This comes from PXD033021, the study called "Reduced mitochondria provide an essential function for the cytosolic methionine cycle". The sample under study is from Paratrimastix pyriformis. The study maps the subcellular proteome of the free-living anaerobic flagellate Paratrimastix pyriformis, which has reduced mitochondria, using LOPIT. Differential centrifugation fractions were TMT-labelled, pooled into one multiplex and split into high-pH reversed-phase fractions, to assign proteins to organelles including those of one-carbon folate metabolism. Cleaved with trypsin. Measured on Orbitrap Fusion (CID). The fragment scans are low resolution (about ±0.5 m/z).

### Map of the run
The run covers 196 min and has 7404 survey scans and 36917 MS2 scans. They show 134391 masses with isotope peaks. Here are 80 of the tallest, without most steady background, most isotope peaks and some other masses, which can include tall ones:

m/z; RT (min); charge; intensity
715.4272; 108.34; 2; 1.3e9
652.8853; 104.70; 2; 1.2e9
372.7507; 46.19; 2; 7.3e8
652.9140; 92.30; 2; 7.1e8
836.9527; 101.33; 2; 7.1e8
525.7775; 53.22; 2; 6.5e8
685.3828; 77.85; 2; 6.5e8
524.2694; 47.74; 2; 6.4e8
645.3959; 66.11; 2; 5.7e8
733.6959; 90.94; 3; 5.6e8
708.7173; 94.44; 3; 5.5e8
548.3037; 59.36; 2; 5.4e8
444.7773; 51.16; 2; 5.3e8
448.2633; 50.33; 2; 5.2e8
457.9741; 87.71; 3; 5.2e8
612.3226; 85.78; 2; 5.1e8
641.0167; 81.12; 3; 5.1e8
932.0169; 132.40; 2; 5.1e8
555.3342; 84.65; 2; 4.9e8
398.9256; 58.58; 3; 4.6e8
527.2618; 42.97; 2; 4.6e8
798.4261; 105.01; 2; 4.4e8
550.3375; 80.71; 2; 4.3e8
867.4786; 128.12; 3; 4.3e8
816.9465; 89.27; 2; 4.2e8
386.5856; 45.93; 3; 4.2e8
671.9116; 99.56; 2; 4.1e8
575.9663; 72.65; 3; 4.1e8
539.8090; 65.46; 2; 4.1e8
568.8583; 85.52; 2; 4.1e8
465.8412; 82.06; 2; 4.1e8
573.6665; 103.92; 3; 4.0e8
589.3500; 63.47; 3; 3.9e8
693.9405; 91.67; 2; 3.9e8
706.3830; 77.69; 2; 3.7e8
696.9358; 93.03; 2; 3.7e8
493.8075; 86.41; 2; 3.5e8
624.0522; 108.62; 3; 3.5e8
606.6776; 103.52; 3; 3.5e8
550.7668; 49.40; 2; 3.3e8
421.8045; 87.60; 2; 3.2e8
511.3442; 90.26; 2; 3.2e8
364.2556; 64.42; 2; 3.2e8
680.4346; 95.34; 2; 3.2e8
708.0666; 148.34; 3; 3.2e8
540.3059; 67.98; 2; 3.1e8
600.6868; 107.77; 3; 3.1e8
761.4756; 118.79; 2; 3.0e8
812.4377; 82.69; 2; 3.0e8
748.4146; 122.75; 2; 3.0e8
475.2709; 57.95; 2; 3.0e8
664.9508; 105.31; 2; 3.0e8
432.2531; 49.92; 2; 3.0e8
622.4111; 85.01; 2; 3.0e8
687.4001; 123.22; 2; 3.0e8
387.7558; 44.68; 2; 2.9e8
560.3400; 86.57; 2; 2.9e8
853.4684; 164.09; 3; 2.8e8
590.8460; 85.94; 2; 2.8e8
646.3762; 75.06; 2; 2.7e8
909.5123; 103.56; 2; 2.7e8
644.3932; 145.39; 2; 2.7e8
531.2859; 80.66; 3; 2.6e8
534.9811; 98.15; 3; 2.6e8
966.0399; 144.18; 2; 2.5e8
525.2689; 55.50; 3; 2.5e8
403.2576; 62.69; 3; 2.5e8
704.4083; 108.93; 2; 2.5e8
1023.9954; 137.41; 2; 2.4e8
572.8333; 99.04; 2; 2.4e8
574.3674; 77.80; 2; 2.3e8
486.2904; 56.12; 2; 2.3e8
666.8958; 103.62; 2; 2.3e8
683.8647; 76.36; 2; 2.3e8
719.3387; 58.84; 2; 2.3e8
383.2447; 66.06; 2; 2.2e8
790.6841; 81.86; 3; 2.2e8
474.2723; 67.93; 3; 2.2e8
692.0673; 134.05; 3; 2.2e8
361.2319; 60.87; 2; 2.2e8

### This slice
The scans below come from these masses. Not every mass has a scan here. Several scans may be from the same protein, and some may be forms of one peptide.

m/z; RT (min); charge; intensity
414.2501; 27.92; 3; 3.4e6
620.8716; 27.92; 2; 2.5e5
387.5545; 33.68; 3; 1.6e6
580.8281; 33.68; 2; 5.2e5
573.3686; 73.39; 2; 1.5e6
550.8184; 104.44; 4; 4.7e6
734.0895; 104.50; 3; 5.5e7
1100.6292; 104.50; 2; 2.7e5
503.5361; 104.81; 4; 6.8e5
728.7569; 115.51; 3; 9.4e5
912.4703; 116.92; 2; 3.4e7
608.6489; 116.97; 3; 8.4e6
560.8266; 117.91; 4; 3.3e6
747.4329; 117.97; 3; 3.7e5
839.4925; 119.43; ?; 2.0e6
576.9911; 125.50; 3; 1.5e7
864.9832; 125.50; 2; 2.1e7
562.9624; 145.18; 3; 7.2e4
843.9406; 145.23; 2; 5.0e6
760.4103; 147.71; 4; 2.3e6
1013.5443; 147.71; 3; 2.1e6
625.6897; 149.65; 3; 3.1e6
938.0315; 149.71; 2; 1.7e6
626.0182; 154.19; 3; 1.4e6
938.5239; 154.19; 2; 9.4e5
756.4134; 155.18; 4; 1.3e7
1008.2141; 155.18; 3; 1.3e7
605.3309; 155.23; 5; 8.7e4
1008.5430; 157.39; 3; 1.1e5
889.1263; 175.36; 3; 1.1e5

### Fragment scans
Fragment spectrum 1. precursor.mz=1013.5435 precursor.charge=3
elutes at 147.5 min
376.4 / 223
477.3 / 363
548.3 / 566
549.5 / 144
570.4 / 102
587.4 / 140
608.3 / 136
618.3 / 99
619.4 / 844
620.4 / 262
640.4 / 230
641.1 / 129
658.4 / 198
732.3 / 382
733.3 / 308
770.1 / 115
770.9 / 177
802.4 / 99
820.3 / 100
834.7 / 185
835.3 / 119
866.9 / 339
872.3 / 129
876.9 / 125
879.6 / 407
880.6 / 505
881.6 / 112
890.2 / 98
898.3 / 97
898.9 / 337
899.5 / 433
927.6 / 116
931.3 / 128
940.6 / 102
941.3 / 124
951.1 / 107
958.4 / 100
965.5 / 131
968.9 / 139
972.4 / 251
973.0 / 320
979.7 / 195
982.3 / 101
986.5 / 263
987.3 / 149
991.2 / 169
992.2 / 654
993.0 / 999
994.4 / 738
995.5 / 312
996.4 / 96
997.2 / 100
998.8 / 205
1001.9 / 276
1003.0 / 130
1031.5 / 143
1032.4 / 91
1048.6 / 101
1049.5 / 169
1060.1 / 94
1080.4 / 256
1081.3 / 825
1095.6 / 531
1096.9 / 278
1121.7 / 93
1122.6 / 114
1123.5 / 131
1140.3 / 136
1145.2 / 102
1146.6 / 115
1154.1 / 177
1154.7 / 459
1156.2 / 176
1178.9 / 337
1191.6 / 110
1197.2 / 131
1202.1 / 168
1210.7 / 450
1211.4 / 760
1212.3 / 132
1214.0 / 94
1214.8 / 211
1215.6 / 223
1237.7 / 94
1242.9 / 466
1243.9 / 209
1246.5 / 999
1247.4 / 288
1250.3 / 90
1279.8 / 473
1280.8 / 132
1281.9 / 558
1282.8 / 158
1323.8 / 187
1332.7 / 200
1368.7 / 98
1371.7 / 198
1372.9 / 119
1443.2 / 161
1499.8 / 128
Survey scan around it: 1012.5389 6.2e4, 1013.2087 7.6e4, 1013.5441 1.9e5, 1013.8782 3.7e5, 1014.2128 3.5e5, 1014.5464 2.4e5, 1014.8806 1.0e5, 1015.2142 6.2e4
Peak annotations: y1 +K(+229.16) (376.4), y2 +T (477.3), y3 +A (548.3), y4 +A (619.4), y5 +L (732.3), y6 +F (879.6), y7 +D (994.4), y8 +T (1095.6), y9 +F (1242.9), y10 +E (1371.7), y11 +Q (1499.8), y13^2+ +PY (880.6), y14^2+ +T (931.3), b1 +(+229.16)-K(+229.16) (587.4), b2 +A (658.4), b5 +PFE (1031.5), b6 +M(+15.99) (1178.9), b7 +T (1279.8), b10^2+ +PYQ (834.7), b11^2+ +E (898.9), b15^2+ (1154.1), b16^2+ +L (1210.7), b17^2+ +A (1246.5), b18^2+ +A (1281.9), b7^2+ or b2-H2O (640.4), y3 isotope (549.5), y4 isotope (620.4), y7 isotope (995.5), b5 isotope (1032.4), y9 isotope (1243.9), b7 isotope (1280.8), y10 isotope (1372.9)
Shortlist:
  (+229.16)-K(+229.16)APFEM(+15.99)TPYQEFTDFLAATK(+229.16)	secure, 99%
Protein: Small ribosomal subunit protein uS5 (PAPYR_3438, A0ABQ9YN29)

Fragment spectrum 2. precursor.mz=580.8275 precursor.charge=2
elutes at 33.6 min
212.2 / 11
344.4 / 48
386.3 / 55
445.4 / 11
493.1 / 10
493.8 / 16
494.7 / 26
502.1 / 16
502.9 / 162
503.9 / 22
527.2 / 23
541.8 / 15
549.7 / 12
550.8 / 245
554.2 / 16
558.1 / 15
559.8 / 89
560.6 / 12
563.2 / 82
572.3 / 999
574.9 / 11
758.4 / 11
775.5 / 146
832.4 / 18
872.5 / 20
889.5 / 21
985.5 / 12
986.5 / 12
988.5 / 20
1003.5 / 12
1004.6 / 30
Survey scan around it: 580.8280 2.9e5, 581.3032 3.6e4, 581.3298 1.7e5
Peak annotations: b7 (832.4), b8 +G (889.5), b9 +P (986.5), b8-NH3 (872.5), b6 or y9 (775.5), precursor-H2O^2+ (572.3)
Shortlist:
  (+229.16)-RGGAGFGGPR	secure, 98%
Protein: Small ribosomal subunit protein uS5 (PAPYR_3438, A0ABQ9YN29)

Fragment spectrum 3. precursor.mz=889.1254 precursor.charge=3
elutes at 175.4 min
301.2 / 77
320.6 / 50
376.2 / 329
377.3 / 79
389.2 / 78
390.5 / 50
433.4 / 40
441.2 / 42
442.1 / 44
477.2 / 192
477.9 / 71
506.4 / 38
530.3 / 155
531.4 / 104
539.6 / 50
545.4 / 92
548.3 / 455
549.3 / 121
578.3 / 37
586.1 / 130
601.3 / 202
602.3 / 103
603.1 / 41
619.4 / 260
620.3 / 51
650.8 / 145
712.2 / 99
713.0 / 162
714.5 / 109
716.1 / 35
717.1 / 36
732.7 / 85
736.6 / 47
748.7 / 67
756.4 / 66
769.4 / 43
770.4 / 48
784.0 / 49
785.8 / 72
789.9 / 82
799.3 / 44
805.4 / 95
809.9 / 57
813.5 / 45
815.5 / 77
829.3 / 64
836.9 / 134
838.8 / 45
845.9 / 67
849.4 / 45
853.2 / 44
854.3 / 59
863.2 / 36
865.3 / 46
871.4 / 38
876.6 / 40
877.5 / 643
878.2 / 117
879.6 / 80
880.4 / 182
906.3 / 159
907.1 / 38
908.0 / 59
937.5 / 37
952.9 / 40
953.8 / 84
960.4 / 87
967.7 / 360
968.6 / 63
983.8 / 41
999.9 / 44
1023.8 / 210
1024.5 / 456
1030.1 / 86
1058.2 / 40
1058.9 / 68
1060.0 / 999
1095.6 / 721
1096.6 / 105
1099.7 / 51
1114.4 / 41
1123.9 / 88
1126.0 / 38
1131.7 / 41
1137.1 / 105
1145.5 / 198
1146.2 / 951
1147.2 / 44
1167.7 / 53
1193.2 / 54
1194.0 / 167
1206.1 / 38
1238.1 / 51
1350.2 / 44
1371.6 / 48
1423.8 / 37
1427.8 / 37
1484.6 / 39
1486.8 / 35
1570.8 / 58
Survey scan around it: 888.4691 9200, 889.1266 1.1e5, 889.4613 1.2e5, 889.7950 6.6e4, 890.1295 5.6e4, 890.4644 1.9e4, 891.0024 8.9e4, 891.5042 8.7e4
Compared with scan 1, the neutral mass is about 373.25 Da lighter. The peaks in common include that scan's y1, y2, y3, y4, y6, y8, y10 and y13^2+. Shifted by that mass, divided by the ion's charge: scan 1's b6 to 805.4 (b5 here), b7 to 906.3 (b6 here), b11^2+ to 712.2 (b10^2+ here), b15^2+ to 967.7 (b14^2+ here), b16^2+ to 1024.5 (b15^2+ here).
Peak annotations: y1 +K(+229.16) (376.2), y2 +T (477.2), y3 +A (548.3), y4 +A (619.4), y6 +FL (879.6), y8 +TD (1095.6), y10 +EF (1371.6), y13^2+ +PYQ (880.4), b1 +(+229.16)-A (301.2), b5 (805.4), b6 +T (906.3), b10^2+ (712.2), b11 +F (1570.8), b11^2+ (785.8), b14^2+ +TDF (967.7), b15^2+ +L (1024.5), b18^2+ +AAT (1145.5), y3-H2O (530.3), y4-H2O (601.3), y1 isotope (377.3), y3 isotope (549.3), y4 isotope (620.3), y8 isotope (1096.6)
Shortlist:
  (+229.16)-APFEMTPYQEFTDFLAATK(+229.16)	secure, 99%
Protein: Small ribosomal subunit protein uS5 (PAPYR_3438, A0ABQ9YN29)

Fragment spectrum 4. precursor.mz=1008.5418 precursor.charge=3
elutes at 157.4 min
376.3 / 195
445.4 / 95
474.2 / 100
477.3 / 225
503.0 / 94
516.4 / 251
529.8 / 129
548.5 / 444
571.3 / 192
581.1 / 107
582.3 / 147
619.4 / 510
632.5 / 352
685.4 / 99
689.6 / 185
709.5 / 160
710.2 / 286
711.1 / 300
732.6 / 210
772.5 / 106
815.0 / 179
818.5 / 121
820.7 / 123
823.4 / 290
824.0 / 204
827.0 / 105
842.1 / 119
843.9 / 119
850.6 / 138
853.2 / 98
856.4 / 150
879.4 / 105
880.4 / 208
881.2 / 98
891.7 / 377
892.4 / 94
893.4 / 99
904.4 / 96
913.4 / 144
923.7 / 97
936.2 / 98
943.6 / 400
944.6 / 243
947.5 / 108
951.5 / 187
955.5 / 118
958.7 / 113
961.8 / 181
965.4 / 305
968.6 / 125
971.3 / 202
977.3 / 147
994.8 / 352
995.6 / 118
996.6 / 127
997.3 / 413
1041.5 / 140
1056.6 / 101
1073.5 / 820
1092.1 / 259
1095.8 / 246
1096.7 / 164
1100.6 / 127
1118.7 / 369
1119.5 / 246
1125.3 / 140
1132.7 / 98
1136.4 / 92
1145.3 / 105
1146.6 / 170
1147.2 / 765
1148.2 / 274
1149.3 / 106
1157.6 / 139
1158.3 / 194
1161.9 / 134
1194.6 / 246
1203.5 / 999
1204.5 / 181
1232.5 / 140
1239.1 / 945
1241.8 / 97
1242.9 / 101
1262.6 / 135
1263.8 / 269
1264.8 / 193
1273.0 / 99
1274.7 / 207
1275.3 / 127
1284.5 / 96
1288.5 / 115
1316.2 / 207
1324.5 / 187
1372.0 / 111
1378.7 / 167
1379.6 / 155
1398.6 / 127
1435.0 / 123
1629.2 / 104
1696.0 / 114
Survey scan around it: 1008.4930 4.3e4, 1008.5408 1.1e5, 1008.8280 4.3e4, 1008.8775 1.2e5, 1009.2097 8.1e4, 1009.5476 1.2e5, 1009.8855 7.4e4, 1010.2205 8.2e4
Compared with scan 1, this peptide measures about 15.01 Da lighter. The peaks in common include scan 1's y2, y3, y4, y5, y7, y8, y9 and y10. Moved by the same mass, divided by the ion's charge: scan 1's b10^2+ to 827.0, b11^2+ to 891.7, b15^2+ to 1146.6, b16^2+ to 1203.5, b17^2+ to 1239.1.
Peak annotations: y1 +K(+229.16) (376.3), y2 +T (477.3), y3 +A (548.5), y4 +A (619.4), y5 +L (732.6), y7 +DF (994.8), y8 +T (1095.8), y9 +F (1242.9), y10 +E (1372.0), y15^2+ (997.3), b5^2+ (516.4), b7 +MT (1263.8), b7^2+ (632.5), b10^2+ +PYQ(+0.98) (827.0), b11^2+ +E (891.7), b12^2+ +F (965.4), b14^2+ +TD (1073.5), b15^2+ +F (1146.6), b16^2+ +L (1203.5), b17^2+ +A (1239.1), y7 isotope (995.6), y8 isotope (1096.7), b7 isotope (1264.8)
Shortlist:
  (+229.16)-K(+229.16)APFEMTPYQ(+0.98)EFTDFLAATK(+229.16)	favoured, 75%
Protein: Small ribosomal subunit protein uS5 (PAPYR_3438, A0ABQ9YN29), if the peptide is right

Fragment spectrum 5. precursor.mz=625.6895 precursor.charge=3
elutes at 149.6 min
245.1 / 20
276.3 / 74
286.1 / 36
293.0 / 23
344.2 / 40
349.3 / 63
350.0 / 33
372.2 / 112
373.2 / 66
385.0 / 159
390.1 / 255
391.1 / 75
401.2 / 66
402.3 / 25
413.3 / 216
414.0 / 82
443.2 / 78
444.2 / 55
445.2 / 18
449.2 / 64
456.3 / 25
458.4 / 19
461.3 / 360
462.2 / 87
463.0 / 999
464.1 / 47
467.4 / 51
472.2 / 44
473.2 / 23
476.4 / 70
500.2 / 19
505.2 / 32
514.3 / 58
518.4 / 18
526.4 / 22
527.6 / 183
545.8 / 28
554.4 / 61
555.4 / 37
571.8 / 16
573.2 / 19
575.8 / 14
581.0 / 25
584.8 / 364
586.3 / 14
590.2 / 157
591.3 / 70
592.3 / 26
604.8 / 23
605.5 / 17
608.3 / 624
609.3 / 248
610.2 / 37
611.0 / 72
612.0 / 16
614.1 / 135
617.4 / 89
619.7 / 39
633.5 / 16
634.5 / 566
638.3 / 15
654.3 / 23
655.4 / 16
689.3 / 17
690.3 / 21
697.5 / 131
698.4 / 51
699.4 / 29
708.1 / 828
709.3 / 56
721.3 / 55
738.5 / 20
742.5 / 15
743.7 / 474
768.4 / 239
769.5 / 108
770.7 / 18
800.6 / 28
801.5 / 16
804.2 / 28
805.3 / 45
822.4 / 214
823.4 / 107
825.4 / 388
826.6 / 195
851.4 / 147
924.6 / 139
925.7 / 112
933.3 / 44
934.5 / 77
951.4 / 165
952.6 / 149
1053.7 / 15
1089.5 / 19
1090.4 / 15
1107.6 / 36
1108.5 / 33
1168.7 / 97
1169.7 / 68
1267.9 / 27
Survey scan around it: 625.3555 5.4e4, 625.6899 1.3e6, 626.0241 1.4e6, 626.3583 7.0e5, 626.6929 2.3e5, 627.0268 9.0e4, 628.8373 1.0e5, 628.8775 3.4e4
Peak annotations: y2 +TR (276.3), y3 +N (390.1), y4 +A (461.3), y5 +F (608.3), y7 +DV (822.4), y8 +E (951.4), y8^2+ (476.4), y10 +GV (1107.6), y10^2+ (554.4), b2 +(+229.16)-LL (456.3), b4 +QL (697.5), b5 +A (768.4), b6 +G (825.4), b6^2+ (413.3), b7 +V (924.6), b7^2+ (463.0), b8^2+ +E (527.6), b9 +D (1168.7), b9^2+ (584.8), b10^2+ +V (634.5), b11^2+ +F (708.1), b12^2+ +A (743.7), b14^2+ +NT (851.4), y3-H2O (372.2), y4-H2O (443.2), y6-NH3 (690.3), y11^2+ or y5-H2O (590.2), y3 isotope (391.1), y4 isotope (462.2), y5 isotope (609.3), b4 isotope (698.4), b5 isotope (769.5), y7 isotope (823.4), b6 isotope (826.6), b9 isotope (1169.7)
Shortlist:
  (+229.16)-LLQLAGVEDVFANTR	secure, 99%
Protein: Small ribosomal subunit protein uS5 (PAPYR_3438, A0ABQ9YN29)

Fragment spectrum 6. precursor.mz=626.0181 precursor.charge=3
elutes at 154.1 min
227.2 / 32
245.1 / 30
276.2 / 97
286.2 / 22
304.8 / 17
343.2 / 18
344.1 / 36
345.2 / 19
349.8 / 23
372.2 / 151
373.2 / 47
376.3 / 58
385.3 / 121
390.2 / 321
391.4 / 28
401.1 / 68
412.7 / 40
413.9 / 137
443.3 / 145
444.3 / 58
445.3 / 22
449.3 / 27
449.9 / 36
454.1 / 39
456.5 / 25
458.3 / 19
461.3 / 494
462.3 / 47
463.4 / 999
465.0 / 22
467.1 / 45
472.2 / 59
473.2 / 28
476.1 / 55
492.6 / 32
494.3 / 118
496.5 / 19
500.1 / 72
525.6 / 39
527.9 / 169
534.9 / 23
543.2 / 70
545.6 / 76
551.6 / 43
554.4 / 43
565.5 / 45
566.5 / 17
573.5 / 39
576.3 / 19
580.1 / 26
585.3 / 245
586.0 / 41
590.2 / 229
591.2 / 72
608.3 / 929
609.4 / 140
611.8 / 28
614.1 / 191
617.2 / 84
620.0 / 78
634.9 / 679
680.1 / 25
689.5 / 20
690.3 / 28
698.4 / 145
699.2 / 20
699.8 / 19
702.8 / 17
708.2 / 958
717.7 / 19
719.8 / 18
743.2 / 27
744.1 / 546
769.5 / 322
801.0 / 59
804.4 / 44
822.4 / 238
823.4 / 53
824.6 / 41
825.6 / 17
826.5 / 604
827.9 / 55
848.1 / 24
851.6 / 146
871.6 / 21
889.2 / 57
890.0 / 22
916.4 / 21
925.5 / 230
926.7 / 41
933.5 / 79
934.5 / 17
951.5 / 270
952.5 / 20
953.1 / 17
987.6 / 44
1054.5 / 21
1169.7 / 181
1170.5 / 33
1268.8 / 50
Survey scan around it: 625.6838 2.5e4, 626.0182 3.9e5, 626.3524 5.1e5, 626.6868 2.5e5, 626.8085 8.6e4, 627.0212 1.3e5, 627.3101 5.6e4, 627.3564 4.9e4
Compared with scan 5, this peptide measures about 0.99 Da heavier. Recurring here: scan 5's b14^2+, y2, y3, y4, y5, y7, y8 and y10^2+.
Peak annotations: y2 +TR (276.2), y3 +N (390.2), y4 +A (461.3), y5 +F (608.3), y7 +DV (822.4), y8 +E (951.5), y10^2+ +GV (554.4), b2 +(+229.16)-LL (456.5), b4 +Q(+0.98)L (698.4), b5 +A (769.5), b5^2+ (385.3), b6 +G (826.5), b6^2+ (413.9), b7 +V (925.5), b7^2+ (463.4), b8^2+ +E (527.9), b9 +D (1169.7), b10 +V (1268.8), b10^2+ (634.9), b11^2+ +F (708.2), b12^2+ +A (744.1), b13^2+ +N (801.0), b14^2+ +T (851.6), y3-H2O (372.2), y6-H2O (689.5), y7-H2O (804.4), b9^2+ or b3 (585.3), y11^2+ or y5-H2O (590.2), y3 isotope (391.4), y4 isotope (462.3), y5 isotope (609.4), y7 isotope (823.4), y8 isotope (952.5), b9 isotope (1170.5)
Shortlist:
  (+229.16)-LLQ(+0.98)LAGVEDVFANTR	probable, 95%
Protein: Small ribosomal subunit protein uS5 (PAPYR_3438, A0ABQ9YN29)

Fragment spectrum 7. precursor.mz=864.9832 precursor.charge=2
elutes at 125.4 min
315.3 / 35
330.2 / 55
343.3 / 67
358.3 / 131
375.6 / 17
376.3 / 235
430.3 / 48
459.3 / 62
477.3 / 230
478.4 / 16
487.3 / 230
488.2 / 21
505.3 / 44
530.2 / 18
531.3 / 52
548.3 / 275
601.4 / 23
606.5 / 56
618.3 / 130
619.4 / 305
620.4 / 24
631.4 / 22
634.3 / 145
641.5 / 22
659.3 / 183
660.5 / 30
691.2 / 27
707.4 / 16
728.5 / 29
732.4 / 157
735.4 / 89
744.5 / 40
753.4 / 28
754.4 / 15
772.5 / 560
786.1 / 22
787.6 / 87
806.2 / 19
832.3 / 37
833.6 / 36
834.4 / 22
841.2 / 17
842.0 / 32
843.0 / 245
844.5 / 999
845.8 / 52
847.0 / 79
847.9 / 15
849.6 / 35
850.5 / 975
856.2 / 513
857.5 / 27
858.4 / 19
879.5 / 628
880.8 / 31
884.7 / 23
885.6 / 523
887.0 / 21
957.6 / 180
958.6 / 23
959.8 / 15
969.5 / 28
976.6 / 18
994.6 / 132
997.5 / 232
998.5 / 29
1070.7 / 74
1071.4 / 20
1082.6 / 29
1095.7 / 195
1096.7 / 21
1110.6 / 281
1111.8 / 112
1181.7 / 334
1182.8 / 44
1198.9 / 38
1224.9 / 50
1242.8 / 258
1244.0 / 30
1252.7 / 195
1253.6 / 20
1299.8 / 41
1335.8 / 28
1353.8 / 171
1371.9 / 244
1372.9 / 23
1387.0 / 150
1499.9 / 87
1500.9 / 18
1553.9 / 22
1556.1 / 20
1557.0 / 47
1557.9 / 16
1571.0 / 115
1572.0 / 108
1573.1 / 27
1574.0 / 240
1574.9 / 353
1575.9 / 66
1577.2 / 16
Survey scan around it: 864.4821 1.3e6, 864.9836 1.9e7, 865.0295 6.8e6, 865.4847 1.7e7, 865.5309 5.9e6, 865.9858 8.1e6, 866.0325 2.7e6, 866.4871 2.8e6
Compared with scan 3, this peptide measures about 936.40 Da lighter. The peaks in common include scan 3's y1, y2, y3, y4, y6, y8 and y10. Shifted by that mass: that scan's b11 to 634.3 (b3 here).
Peak annotations: y1 +K(+229.16) (376.3), y2 +T (477.3), y3 +A (548.3), y4 +A (619.4), y5 +L (732.4), y6 +F (879.5), y7 +D (994.6), y8 +T (1095.7), y9 +F (1242.8), y10 +E (1371.9), b1 +(+229.16)-Q (358.3), b2 +E (487.3), b3 +F (634.3), b4 +T (735.4), b5 +D (850.5), b6 +F (997.5), b7 +L (1110.6), b8 +A (1181.7), b9 +A (1252.7), y3-NH3 (531.3), y4-H2O (601.4), y7-H2O (976.6), b5-H2O (832.3), b10-H2O (1335.8), a1 (330.2), a3 (606.5), a7 (1082.6), b10 or y10-H2O (1353.8), precursor-H2O^2+ (856.2), y2 isotope (478.4), b2 isotope (488.2), y4 isotope (620.4), b6 isotope (998.5), y8 isotope (1096.7), b7 isotope (1111.8), b8 isotope (1182.8), y9 isotope (1244.0), b9 isotope (1253.6), y10 isotope (1372.9)
Shortlist:
  (+229.16)-QEFTDFLAATK(+229.16)	secure, 99%
Protein: Small ribosomal subunit protein uS5 (PAPYR_3438, A0ABQ9YN29)

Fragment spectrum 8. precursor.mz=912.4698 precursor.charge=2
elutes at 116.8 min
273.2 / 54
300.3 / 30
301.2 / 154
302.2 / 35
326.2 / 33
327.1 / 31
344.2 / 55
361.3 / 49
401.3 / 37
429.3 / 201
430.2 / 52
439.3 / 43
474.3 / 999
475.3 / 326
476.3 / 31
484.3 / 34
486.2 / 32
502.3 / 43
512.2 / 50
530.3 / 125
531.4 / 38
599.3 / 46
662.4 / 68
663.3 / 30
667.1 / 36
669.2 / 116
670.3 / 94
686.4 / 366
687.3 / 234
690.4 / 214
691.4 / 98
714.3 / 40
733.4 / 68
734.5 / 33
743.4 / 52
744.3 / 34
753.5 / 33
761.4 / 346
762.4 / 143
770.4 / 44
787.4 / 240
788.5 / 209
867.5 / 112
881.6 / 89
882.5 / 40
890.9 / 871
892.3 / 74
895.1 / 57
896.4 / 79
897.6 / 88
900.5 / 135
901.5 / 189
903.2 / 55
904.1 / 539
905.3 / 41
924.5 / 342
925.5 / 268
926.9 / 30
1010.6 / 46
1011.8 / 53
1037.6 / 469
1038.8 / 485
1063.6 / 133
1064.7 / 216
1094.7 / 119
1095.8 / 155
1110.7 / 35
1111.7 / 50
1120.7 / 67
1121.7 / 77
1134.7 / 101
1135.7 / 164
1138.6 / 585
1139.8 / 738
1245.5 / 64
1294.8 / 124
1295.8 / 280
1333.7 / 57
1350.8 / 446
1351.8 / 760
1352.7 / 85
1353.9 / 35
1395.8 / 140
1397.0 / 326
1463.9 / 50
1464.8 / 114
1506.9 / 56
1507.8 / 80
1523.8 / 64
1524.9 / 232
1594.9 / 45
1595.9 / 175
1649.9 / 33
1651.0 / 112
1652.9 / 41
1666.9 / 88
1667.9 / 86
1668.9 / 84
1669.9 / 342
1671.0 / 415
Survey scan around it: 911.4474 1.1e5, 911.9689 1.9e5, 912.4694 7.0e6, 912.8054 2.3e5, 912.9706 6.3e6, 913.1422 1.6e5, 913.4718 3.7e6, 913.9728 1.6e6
Peak annotations: y2 +WR (361.3), y3 +L (474.3), y5 +PD (686.4), y6 +T (787.4), y7 +L (900.5), y8 +Y (1063.6), y9 +A (1134.7), y10 +C(+57.02) (1294.8), y11 +T (1395.8), y12 +Q (1523.8), b1 +(+229.16)-A (301.2), b2 +Q (429.3), b3 +T (530.3), b4 +C(+57.02) (690.4), b5 +A (761.4), b6 +Y (924.5), b7 +L (1037.6), b8 +T (1138.6), b10 +PD (1350.8), b11 +L (1463.9), b12 +W (1649.9), y2-NH3 (344.2), y6-NH3 (770.4), b5-H2O (743.4), b8-H2O (1120.7), b8-NH3 (1121.7), b10-NH3 (1333.7), a1 (273.2), a2 (401.3), a3 (502.3), a4 (662.4), a5 (733.4), a8 (1110.7), b2 isotope (430.2), y3 isotope (475.3), b3 isotope (531.4), b4 isotope (691.4), b5 isotope (762.4)
Shortlist:
  (+229.16)-AQTC(+57.02)AYLTPDLWR	secure, 99%
Protein: Small ribosomal subunit protein uS5 (PAPYR_3438, A0ABQ9YN29)

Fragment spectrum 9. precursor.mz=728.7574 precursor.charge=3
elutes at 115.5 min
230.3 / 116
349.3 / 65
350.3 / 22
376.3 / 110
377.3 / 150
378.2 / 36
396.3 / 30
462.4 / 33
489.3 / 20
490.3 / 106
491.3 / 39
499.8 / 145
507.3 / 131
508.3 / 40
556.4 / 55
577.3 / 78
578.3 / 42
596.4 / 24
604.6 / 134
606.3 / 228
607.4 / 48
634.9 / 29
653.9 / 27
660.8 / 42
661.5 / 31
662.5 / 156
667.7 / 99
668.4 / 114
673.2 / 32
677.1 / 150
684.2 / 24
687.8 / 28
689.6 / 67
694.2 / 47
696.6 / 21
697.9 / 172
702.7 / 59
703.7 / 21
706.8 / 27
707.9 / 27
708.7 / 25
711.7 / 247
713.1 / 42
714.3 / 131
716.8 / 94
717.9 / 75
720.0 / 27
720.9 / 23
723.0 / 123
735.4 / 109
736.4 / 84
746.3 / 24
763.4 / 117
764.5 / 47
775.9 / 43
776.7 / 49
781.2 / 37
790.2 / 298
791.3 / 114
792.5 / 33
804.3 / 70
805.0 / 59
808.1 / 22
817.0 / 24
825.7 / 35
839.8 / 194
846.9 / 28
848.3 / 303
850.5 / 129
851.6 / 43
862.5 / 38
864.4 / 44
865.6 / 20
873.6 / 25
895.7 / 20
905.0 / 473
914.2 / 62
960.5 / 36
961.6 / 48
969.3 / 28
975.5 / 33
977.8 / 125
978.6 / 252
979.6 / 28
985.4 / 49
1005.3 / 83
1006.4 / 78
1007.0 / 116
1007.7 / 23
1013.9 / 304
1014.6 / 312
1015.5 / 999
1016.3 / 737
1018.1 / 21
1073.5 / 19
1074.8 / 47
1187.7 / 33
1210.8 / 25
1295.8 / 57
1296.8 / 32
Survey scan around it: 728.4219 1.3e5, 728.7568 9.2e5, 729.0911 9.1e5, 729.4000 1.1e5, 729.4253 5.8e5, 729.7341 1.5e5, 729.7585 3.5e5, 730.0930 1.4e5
Peak annotations: y1 +K(+229.16) (376.3), y2 +M (507.3), y3 +V (606.3), y4 +E (735.4), y5 +D (850.5), y6^2+ +K(+229.16) (604.6), y8^2+ +TL (711.7), y9^2+ +E (775.9), y11^2+ +SG (848.3), b1 +(+229.16)-F (377.3), b2 +L (490.3), b3 +S (577.3), b5 +GE (763.4), b6 +T (864.4), b8^2+ +LK(+229.16) (668.4), b10^2+ +DE (790.2), b11^2+ +V (839.8), y2-H2O (489.3), a1 (349.3), a2 (462.4), precursor-H2O^3+ (723.0), b1 isotope (378.2), b2 isotope (491.3), y2 isotope (508.3), y3 isotope (607.4), b5 isotope (764.5), y5 isotope (851.6), b6 isotope (865.6)
Shortlist:
  (+229.16)-FLSGETLK(+229.16)DEVMK(+229.16)	secure, 99%
Protein: Small ribosomal subunit protein uS5 (PAPYR_3438, A0ABQ9YN29)

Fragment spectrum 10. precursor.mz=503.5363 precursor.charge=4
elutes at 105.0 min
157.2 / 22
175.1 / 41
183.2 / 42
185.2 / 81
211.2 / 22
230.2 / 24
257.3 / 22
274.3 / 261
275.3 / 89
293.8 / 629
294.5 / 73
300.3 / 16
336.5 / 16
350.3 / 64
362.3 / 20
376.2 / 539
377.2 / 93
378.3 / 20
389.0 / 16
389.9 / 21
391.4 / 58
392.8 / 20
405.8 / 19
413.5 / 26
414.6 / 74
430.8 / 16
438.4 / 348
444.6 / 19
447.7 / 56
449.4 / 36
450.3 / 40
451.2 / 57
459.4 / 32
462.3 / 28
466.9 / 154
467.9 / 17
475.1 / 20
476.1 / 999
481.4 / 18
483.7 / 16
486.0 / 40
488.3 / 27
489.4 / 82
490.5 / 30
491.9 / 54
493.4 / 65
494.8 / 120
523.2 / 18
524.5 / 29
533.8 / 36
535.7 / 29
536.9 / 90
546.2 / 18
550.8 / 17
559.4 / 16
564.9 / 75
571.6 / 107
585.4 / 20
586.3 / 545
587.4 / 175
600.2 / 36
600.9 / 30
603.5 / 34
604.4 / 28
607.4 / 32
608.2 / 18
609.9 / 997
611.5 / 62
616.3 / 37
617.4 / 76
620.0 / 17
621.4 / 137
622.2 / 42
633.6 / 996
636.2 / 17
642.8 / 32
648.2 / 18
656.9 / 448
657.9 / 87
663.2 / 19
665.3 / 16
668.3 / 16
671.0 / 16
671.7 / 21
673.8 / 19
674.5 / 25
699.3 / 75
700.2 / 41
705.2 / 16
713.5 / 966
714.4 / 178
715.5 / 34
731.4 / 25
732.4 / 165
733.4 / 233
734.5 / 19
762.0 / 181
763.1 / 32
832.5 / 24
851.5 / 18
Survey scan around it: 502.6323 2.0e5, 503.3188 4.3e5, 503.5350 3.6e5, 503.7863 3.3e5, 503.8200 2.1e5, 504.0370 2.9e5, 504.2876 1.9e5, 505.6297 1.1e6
Peak annotations: y1 +K(+229.16) (376.2), y2 +I (489.4), y3 +P (586.3), y3^2+ (293.8), y8^2+ (617.4), y10^2+ +DI (731.4), y12^3+ +LH (571.6), y13^3+ +D (609.9), y14^3+ +A (633.6), b2 +IA (185.2), b10^2+ (621.4), b11^2+ +A (656.9), b11^3+ (438.4), b12^2+ +L (713.5), b12^3+ (476.1), b13^2+ +P (762.0), a2 (157.2), y1 isotope (377.2), y2 isotope (490.5), y3 isotope (587.4)
Shortlist:
  IADLHDIYYHALPIK(+229.16)	secure, 99%
Protein: Small ribosomal subunit protein uS5 (PAPYR_3438, A0ABQ9YN29)

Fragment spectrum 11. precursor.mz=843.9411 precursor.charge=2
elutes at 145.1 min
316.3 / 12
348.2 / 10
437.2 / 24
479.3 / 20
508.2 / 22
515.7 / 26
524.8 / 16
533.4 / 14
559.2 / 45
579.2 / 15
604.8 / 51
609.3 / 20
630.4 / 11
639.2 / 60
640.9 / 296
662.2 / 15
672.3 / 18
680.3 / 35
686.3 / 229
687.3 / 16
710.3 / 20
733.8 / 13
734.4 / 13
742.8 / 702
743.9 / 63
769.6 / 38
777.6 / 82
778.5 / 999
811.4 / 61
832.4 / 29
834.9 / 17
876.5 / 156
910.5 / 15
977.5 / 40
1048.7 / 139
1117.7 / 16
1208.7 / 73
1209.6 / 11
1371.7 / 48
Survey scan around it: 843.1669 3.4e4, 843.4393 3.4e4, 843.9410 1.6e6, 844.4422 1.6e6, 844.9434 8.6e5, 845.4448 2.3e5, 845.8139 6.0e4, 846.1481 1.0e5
Peak annotations: y3 +LAL (316.3), y4 +Y (479.3), y5 +C(+57.02) (639.2), y6 +A (710.3), y7 +T (811.4), b5 (777.6), b6 +V (876.5), b7 +T (977.5), b8 +A (1048.7), b9 +C(+57.02) (1208.7), b10 +Y (1371.7), b9 isotope (1209.6)
Shortlist:
  (+229.16)-TQGNFVTAC(+57.02)YLAL	secure, 99%
Protein: Small ribosomal subunit protein uS5 (PAPYR_3438, A0ABQ9YN29)

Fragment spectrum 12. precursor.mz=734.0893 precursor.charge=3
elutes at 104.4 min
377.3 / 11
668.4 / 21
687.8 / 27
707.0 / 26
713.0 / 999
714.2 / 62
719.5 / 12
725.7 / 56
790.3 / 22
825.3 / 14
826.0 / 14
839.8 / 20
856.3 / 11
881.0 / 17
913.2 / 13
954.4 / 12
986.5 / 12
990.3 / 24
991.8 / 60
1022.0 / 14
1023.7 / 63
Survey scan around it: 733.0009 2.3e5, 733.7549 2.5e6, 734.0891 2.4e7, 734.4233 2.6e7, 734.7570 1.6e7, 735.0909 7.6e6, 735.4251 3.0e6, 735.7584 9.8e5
Peak annotations: b9^2+ (725.7), b10^2+ +E (790.3)
Shortlist:
  (+229.16)-FLSGETLK(+229.16)DEVM(+15.99)K(+229.16)	probable, 90%
Protein: Small ribosomal subunit protein uS5 (PAPYR_3438, A0ABQ9YN29)

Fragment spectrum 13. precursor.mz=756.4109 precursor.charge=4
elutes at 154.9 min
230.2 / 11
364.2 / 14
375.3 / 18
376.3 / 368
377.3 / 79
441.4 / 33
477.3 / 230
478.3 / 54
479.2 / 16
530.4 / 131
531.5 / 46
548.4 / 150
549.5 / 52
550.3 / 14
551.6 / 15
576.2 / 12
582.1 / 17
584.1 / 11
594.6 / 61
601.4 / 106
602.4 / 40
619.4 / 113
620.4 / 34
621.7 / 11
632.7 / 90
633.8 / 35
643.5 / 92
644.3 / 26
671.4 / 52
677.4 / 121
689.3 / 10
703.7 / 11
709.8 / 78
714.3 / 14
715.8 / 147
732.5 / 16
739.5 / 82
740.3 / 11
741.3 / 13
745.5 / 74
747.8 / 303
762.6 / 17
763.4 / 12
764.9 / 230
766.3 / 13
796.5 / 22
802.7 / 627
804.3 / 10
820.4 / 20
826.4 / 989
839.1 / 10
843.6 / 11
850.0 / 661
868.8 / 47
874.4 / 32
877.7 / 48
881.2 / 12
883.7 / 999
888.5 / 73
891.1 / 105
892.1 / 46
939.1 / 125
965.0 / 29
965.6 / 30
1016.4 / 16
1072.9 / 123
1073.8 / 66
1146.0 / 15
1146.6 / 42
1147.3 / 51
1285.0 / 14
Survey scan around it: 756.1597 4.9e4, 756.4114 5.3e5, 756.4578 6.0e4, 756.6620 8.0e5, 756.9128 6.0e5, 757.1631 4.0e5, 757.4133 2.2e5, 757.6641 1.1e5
Against scan 1, the neutral mass is about 15.99 Da lighter. Recurring here: that scan's y1, y2, y3 and y4. Shifted by that mass, divided by the ion's charge: scan 1's b10^2+ to 826.4, b11^2+ to 891.1.
Peak annotations: y1 +K(+229.16) (376.3), y2 +T (477.3), y3 +A (548.4), y4 +A (619.4), b7^2+ (632.7), b10^2+ +PYQ (826.4), b11^2+ +E (891.1), b14^2+ +FTD (1072.9), y3-H2O (530.4), y4-H2O (601.4), y10-H2O^2+ (677.4), y1 isotope (377.3), y2 isotope (478.3), y3-H2O isotope (531.5), y3 isotope (549.5), y4 isotope (620.4)
Shortlist:
  (+229.16)-K(+229.16)APFEMTPYQEFTDFLAATK(+229.16)	secure, 99%
Protein: Small ribosomal subunit protein uS5 (PAPYR_3438, A0ABQ9YN29)

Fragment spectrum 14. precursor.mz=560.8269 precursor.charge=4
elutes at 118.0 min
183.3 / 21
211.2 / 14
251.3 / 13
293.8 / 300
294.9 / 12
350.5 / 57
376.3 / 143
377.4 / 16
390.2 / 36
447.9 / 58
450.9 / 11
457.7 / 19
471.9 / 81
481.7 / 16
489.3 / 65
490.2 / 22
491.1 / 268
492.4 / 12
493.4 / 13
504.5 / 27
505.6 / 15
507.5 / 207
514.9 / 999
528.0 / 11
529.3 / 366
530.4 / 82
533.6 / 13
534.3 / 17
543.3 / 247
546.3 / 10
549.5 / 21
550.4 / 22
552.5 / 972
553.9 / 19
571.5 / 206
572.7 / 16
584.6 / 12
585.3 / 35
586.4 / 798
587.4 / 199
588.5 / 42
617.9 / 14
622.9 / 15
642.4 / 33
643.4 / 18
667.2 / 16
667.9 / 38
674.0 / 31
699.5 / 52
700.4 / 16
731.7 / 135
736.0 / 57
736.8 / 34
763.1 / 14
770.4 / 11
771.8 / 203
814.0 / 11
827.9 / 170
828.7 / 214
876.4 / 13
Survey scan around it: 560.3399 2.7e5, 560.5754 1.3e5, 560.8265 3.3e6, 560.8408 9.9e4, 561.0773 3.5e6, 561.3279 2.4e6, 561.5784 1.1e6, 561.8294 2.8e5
Compared with scan 10, this peptide measures about 229.16 Da heavier. The peaks in common include scan 10's y1, y2, y3, y3^2+, y10^2+ and y12^3+. Moved by the same mass, divided by the ion's charge: that scan's b10^2+ to 736.0, b11^2+ to 771.8, b11^3+ to 514.9, b12^2+ to 827.9, b12^3+ to 552.5.
Peak annotations: y1 +K(+229.16) (376.3), y2 +I (489.3), y3 +P (586.4), y3^2+ (293.8), y4 +L (699.5), y9^2+ (674.0), y10^2+ +D (731.7), y12^3+ +LH (571.5), b3 +(+229.16)-IAD (529.3), b4 +L (642.4), b5^2+ +H (390.2), b6^2+ +D (447.9), b7^2+ +I (504.5), b10^2+ +YYH (736.0), b10^3+ (491.1), b11^2+ +A (771.8), b11^3+ (514.9), b12^2+ +L (827.9), b12^3+ (552.5), y1 isotope (377.4), y2 isotope (490.2), b3 isotope (530.4), y3 isotope (587.4), b4 isotope (643.4), y4 isotope (700.4)
Shortlist:
  (+229.16)-IADLHDIYYHALPIK(+229.16)	secure, 99%
Protein: Small ribosomal subunit protein uS5 (PAPYR_3438, A0ABQ9YN29)

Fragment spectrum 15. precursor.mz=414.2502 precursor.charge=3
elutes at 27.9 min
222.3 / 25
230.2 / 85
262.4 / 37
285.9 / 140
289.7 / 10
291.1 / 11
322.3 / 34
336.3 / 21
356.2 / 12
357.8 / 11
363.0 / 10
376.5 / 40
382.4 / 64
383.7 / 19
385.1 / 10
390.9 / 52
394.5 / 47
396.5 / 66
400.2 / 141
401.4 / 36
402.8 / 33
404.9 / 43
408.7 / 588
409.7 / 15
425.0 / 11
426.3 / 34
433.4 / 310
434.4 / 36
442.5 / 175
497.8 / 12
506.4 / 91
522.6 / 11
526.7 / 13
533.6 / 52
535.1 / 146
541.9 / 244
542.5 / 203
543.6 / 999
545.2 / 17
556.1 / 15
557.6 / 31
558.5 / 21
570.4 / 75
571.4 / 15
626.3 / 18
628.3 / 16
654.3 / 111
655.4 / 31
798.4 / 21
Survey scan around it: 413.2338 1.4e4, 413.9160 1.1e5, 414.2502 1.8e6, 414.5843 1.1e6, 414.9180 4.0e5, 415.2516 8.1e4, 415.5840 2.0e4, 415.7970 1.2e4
Peak annotations: y1 +K(+229.16) (376.5), y2 +G (433.4), y3 +H (570.4), y3^2+ (285.9), y5 +PM (798.4), y5^2+ (400.2), b2^2+ +(+229.16)-GR (222.3), b4^2+ +PM (336.3), b5^2+ +H (404.9), b2-NH3 (426.3), precursor-H2O^3+ (408.7), y2 isotope (434.4), y3 isotope (571.4)
Shortlist:
  (+229.16)-GRPMHGK(+229.16)	probable, 90%
Protein: Small ribosomal subunit protein uS5 (PAPYR_3438, A0ABQ9YN29)

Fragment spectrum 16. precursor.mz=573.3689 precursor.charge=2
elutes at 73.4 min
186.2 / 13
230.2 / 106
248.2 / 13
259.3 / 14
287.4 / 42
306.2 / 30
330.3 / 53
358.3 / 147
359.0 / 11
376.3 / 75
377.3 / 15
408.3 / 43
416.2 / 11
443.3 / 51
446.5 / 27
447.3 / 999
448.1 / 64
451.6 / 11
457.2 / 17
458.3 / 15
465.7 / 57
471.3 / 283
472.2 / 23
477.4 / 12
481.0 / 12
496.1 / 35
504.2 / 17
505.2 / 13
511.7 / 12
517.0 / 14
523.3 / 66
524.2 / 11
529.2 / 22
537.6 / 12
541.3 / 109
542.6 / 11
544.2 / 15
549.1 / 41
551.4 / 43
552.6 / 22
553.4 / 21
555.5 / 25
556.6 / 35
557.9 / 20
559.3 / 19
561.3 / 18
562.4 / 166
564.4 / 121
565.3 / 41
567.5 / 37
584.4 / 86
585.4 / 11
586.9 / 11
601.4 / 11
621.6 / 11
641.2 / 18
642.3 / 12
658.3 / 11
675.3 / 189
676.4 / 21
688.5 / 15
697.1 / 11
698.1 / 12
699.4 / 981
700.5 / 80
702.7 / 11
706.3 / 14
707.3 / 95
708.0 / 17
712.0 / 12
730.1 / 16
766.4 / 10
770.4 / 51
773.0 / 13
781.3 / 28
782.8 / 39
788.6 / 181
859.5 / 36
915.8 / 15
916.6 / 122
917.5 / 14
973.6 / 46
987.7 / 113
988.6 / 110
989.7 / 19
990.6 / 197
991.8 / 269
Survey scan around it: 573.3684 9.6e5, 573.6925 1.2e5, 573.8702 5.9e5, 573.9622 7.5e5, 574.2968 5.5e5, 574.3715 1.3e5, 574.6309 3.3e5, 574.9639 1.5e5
Peak annotations: y1 +K(+229.16) (376.3), y2 +A (447.3), y3 +D (562.4), y4 +I (675.3), y5 +I (788.6), y6 +A (859.5), b2 +(+229.16)-GA (358.3), b3 +I (471.3), b4 +I (584.4), b5 +D (699.4), a2 (330.3), a3 (443.3), precursor-H2O^2+ (564.4), y1 isotope (377.3), y2 isotope (448.1), b3 isotope (472.2), b4 isotope (585.4), y4 isotope (676.4), b5 isotope (700.5)
Shortlist:
  (+229.16)-GAIIDAK(+229.16)	secure, 99%
Protein: Small ribosomal subunit protein uS5 (PAPYR_3438, A0ABQ9YN29)

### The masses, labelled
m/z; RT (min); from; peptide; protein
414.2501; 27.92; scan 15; (+229.16)-GRPMHGK(+229.16); Small ribosomal subunit protein uS5 (A0ABQ9YN29)
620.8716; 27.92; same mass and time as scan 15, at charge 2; (+229.16)-GRPMHGK(+229.16); Small ribosomal subunit protein uS5 (A0ABQ9YN29)
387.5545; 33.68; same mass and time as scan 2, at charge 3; (+229.16)-RGGAGFGGPR; Small ribosomal subunit protein uS5 (A0ABQ9YN29)
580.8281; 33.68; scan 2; (+229.16)-RGGAGFGGPR; Small ribosomal subunit protein uS5 (A0ABQ9YN29)
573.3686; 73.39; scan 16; (+229.16)-GAIIDAK(+229.16); Small ribosomal subunit protein uS5 (A0ABQ9YN29)
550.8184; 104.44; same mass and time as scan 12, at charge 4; (+229.16)-FLSGETLK(+229.16)DEVM(+15.99)K(+229.16); Small ribosomal subunit protein uS5 (A0ABQ9YN29)
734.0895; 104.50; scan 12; (+229.16)-FLSGETLK(+229.16)DEVM(+15.99)K(+229.16); Small ribosomal subunit protein uS5 (A0ABQ9YN29)
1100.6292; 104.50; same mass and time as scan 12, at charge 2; (+229.16)-FLSGETLK(+229.16)DEVM(+15.99)K(+229.16); Small ribosomal subunit protein uS5 (A0ABQ9YN29)
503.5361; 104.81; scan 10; IADLHDIYYHALPIK(+229.16); Small ribosomal subunit protein uS5 (A0ABQ9YN29)
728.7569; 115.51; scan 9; (+229.16)-FLSGETLK(+229.16)DEVMK(+229.16); Small ribosomal subunit protein uS5 (A0ABQ9YN29)
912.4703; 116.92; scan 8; (+229.16)-AQTC(+57.02)AYLTPDLWR; Small ribosomal subunit protein uS5 (A0ABQ9YN29)
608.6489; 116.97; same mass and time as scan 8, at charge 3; (+229.16)-AQTC(+57.02)AYLTPDLWR; Small ribosomal subunit protein uS5 (A0ABQ9YN29)
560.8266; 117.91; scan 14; (+229.16)-IADLHDIYYHALPIK(+229.16); Small ribosomal subunit protein uS5 (A0ABQ9YN29)
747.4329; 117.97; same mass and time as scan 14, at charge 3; (+229.16)-IADLHDIYYHALPIK(+229.16); Small ribosomal subunit protein uS5 (A0ABQ9YN29)
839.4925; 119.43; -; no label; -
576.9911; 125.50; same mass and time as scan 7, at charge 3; (+229.16)-QEFTDFLAATK(+229.16); Small ribosomal subunit protein uS5 (A0ABQ9YN29)
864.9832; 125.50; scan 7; (+229.16)-QEFTDFLAATK(+229.16); Small ribosomal subunit protein uS5 (A0ABQ9YN29)
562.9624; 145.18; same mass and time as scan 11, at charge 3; (+229.16)-TQGNFVTAC(+57.02)YLAL; Small ribosomal subunit protein uS5 (A0ABQ9YN29)
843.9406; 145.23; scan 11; (+229.16)-TQGNFVTAC(+57.02)YLAL; Small ribosomal subunit protein uS5 (A0ABQ9YN29)
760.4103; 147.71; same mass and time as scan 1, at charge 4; (+229.16)-K(+229.16)APFEM(+15.99)TPYQEFTDFLAATK(+229.16); Small ribosomal subunit protein uS5 (A0ABQ9YN29)
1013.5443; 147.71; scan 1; (+229.16)-K(+229.16)APFEM(+15.99)TPYQEFTDFLAATK(+229.16); Small ribosomal subunit protein uS5 (A0ABQ9YN29)
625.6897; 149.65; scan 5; (+229.16)-LLQLAGVEDVFANTR; Small ribosomal subunit protein uS5 (A0ABQ9YN29)
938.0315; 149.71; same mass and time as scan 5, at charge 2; (+229.16)-LLQLAGVEDVFANTR; Small ribosomal subunit protein uS5 (A0ABQ9YN29)
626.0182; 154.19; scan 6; (+229.16)-LLQ(+0.98)LAGVEDVFANTR; Small ribosomal subunit protein uS5 (A0ABQ9YN29)
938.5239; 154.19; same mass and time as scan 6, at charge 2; (+229.16)-LLQ(+0.98)LAGVEDVFANTR; Small ribosomal subunit protein uS5 (A0ABQ9YN29)
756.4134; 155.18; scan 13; (+229.16)-K(+229.16)APFEMTPYQEFTDFLAATK(+229.16); Small ribosomal subunit protein uS5 (A0ABQ9YN29)
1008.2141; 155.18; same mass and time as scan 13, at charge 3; (+229.16)-K(+229.16)APFEMTPYQEFTDFLAATK(+229.16); Small ribosomal subunit protein uS5 (A0ABQ9YN29)
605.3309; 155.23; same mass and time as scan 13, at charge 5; (+229.16)-K(+229.16)APFEMTPYQEFTDFLAATK(+229.16); Small ribosomal subunit protein uS5 (A0ABQ9YN29)
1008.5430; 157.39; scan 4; (+229.16)-K(+229.16)APFEMTPYQ(+0.98)EFTDFLAATK(+229.16) (uncertain); Small ribosomal subunit protein uS5 (A0ABQ9YN29), if the peptide is right
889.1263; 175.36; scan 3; (+229.16)-APFEMTPYQEFTDFLAATK(+229.16); Small ribosomal subunit protein uS5 (A0ABQ9YN29)

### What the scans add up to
- Scans 1, 2, 3, 5, 6, 7, 8, 9, 10, 11, 12, 13, 14, 15 and 16: 11 peptides of Small ribosomal subunit protein uS5 (PAPYR_3438, A0ABQ9YN29). These scans cover residues 11-20, 27-33, 65-79, 87-99, 144-150, 204-218 and 223-268 of its 270 residues. Scan 4 may belong here too.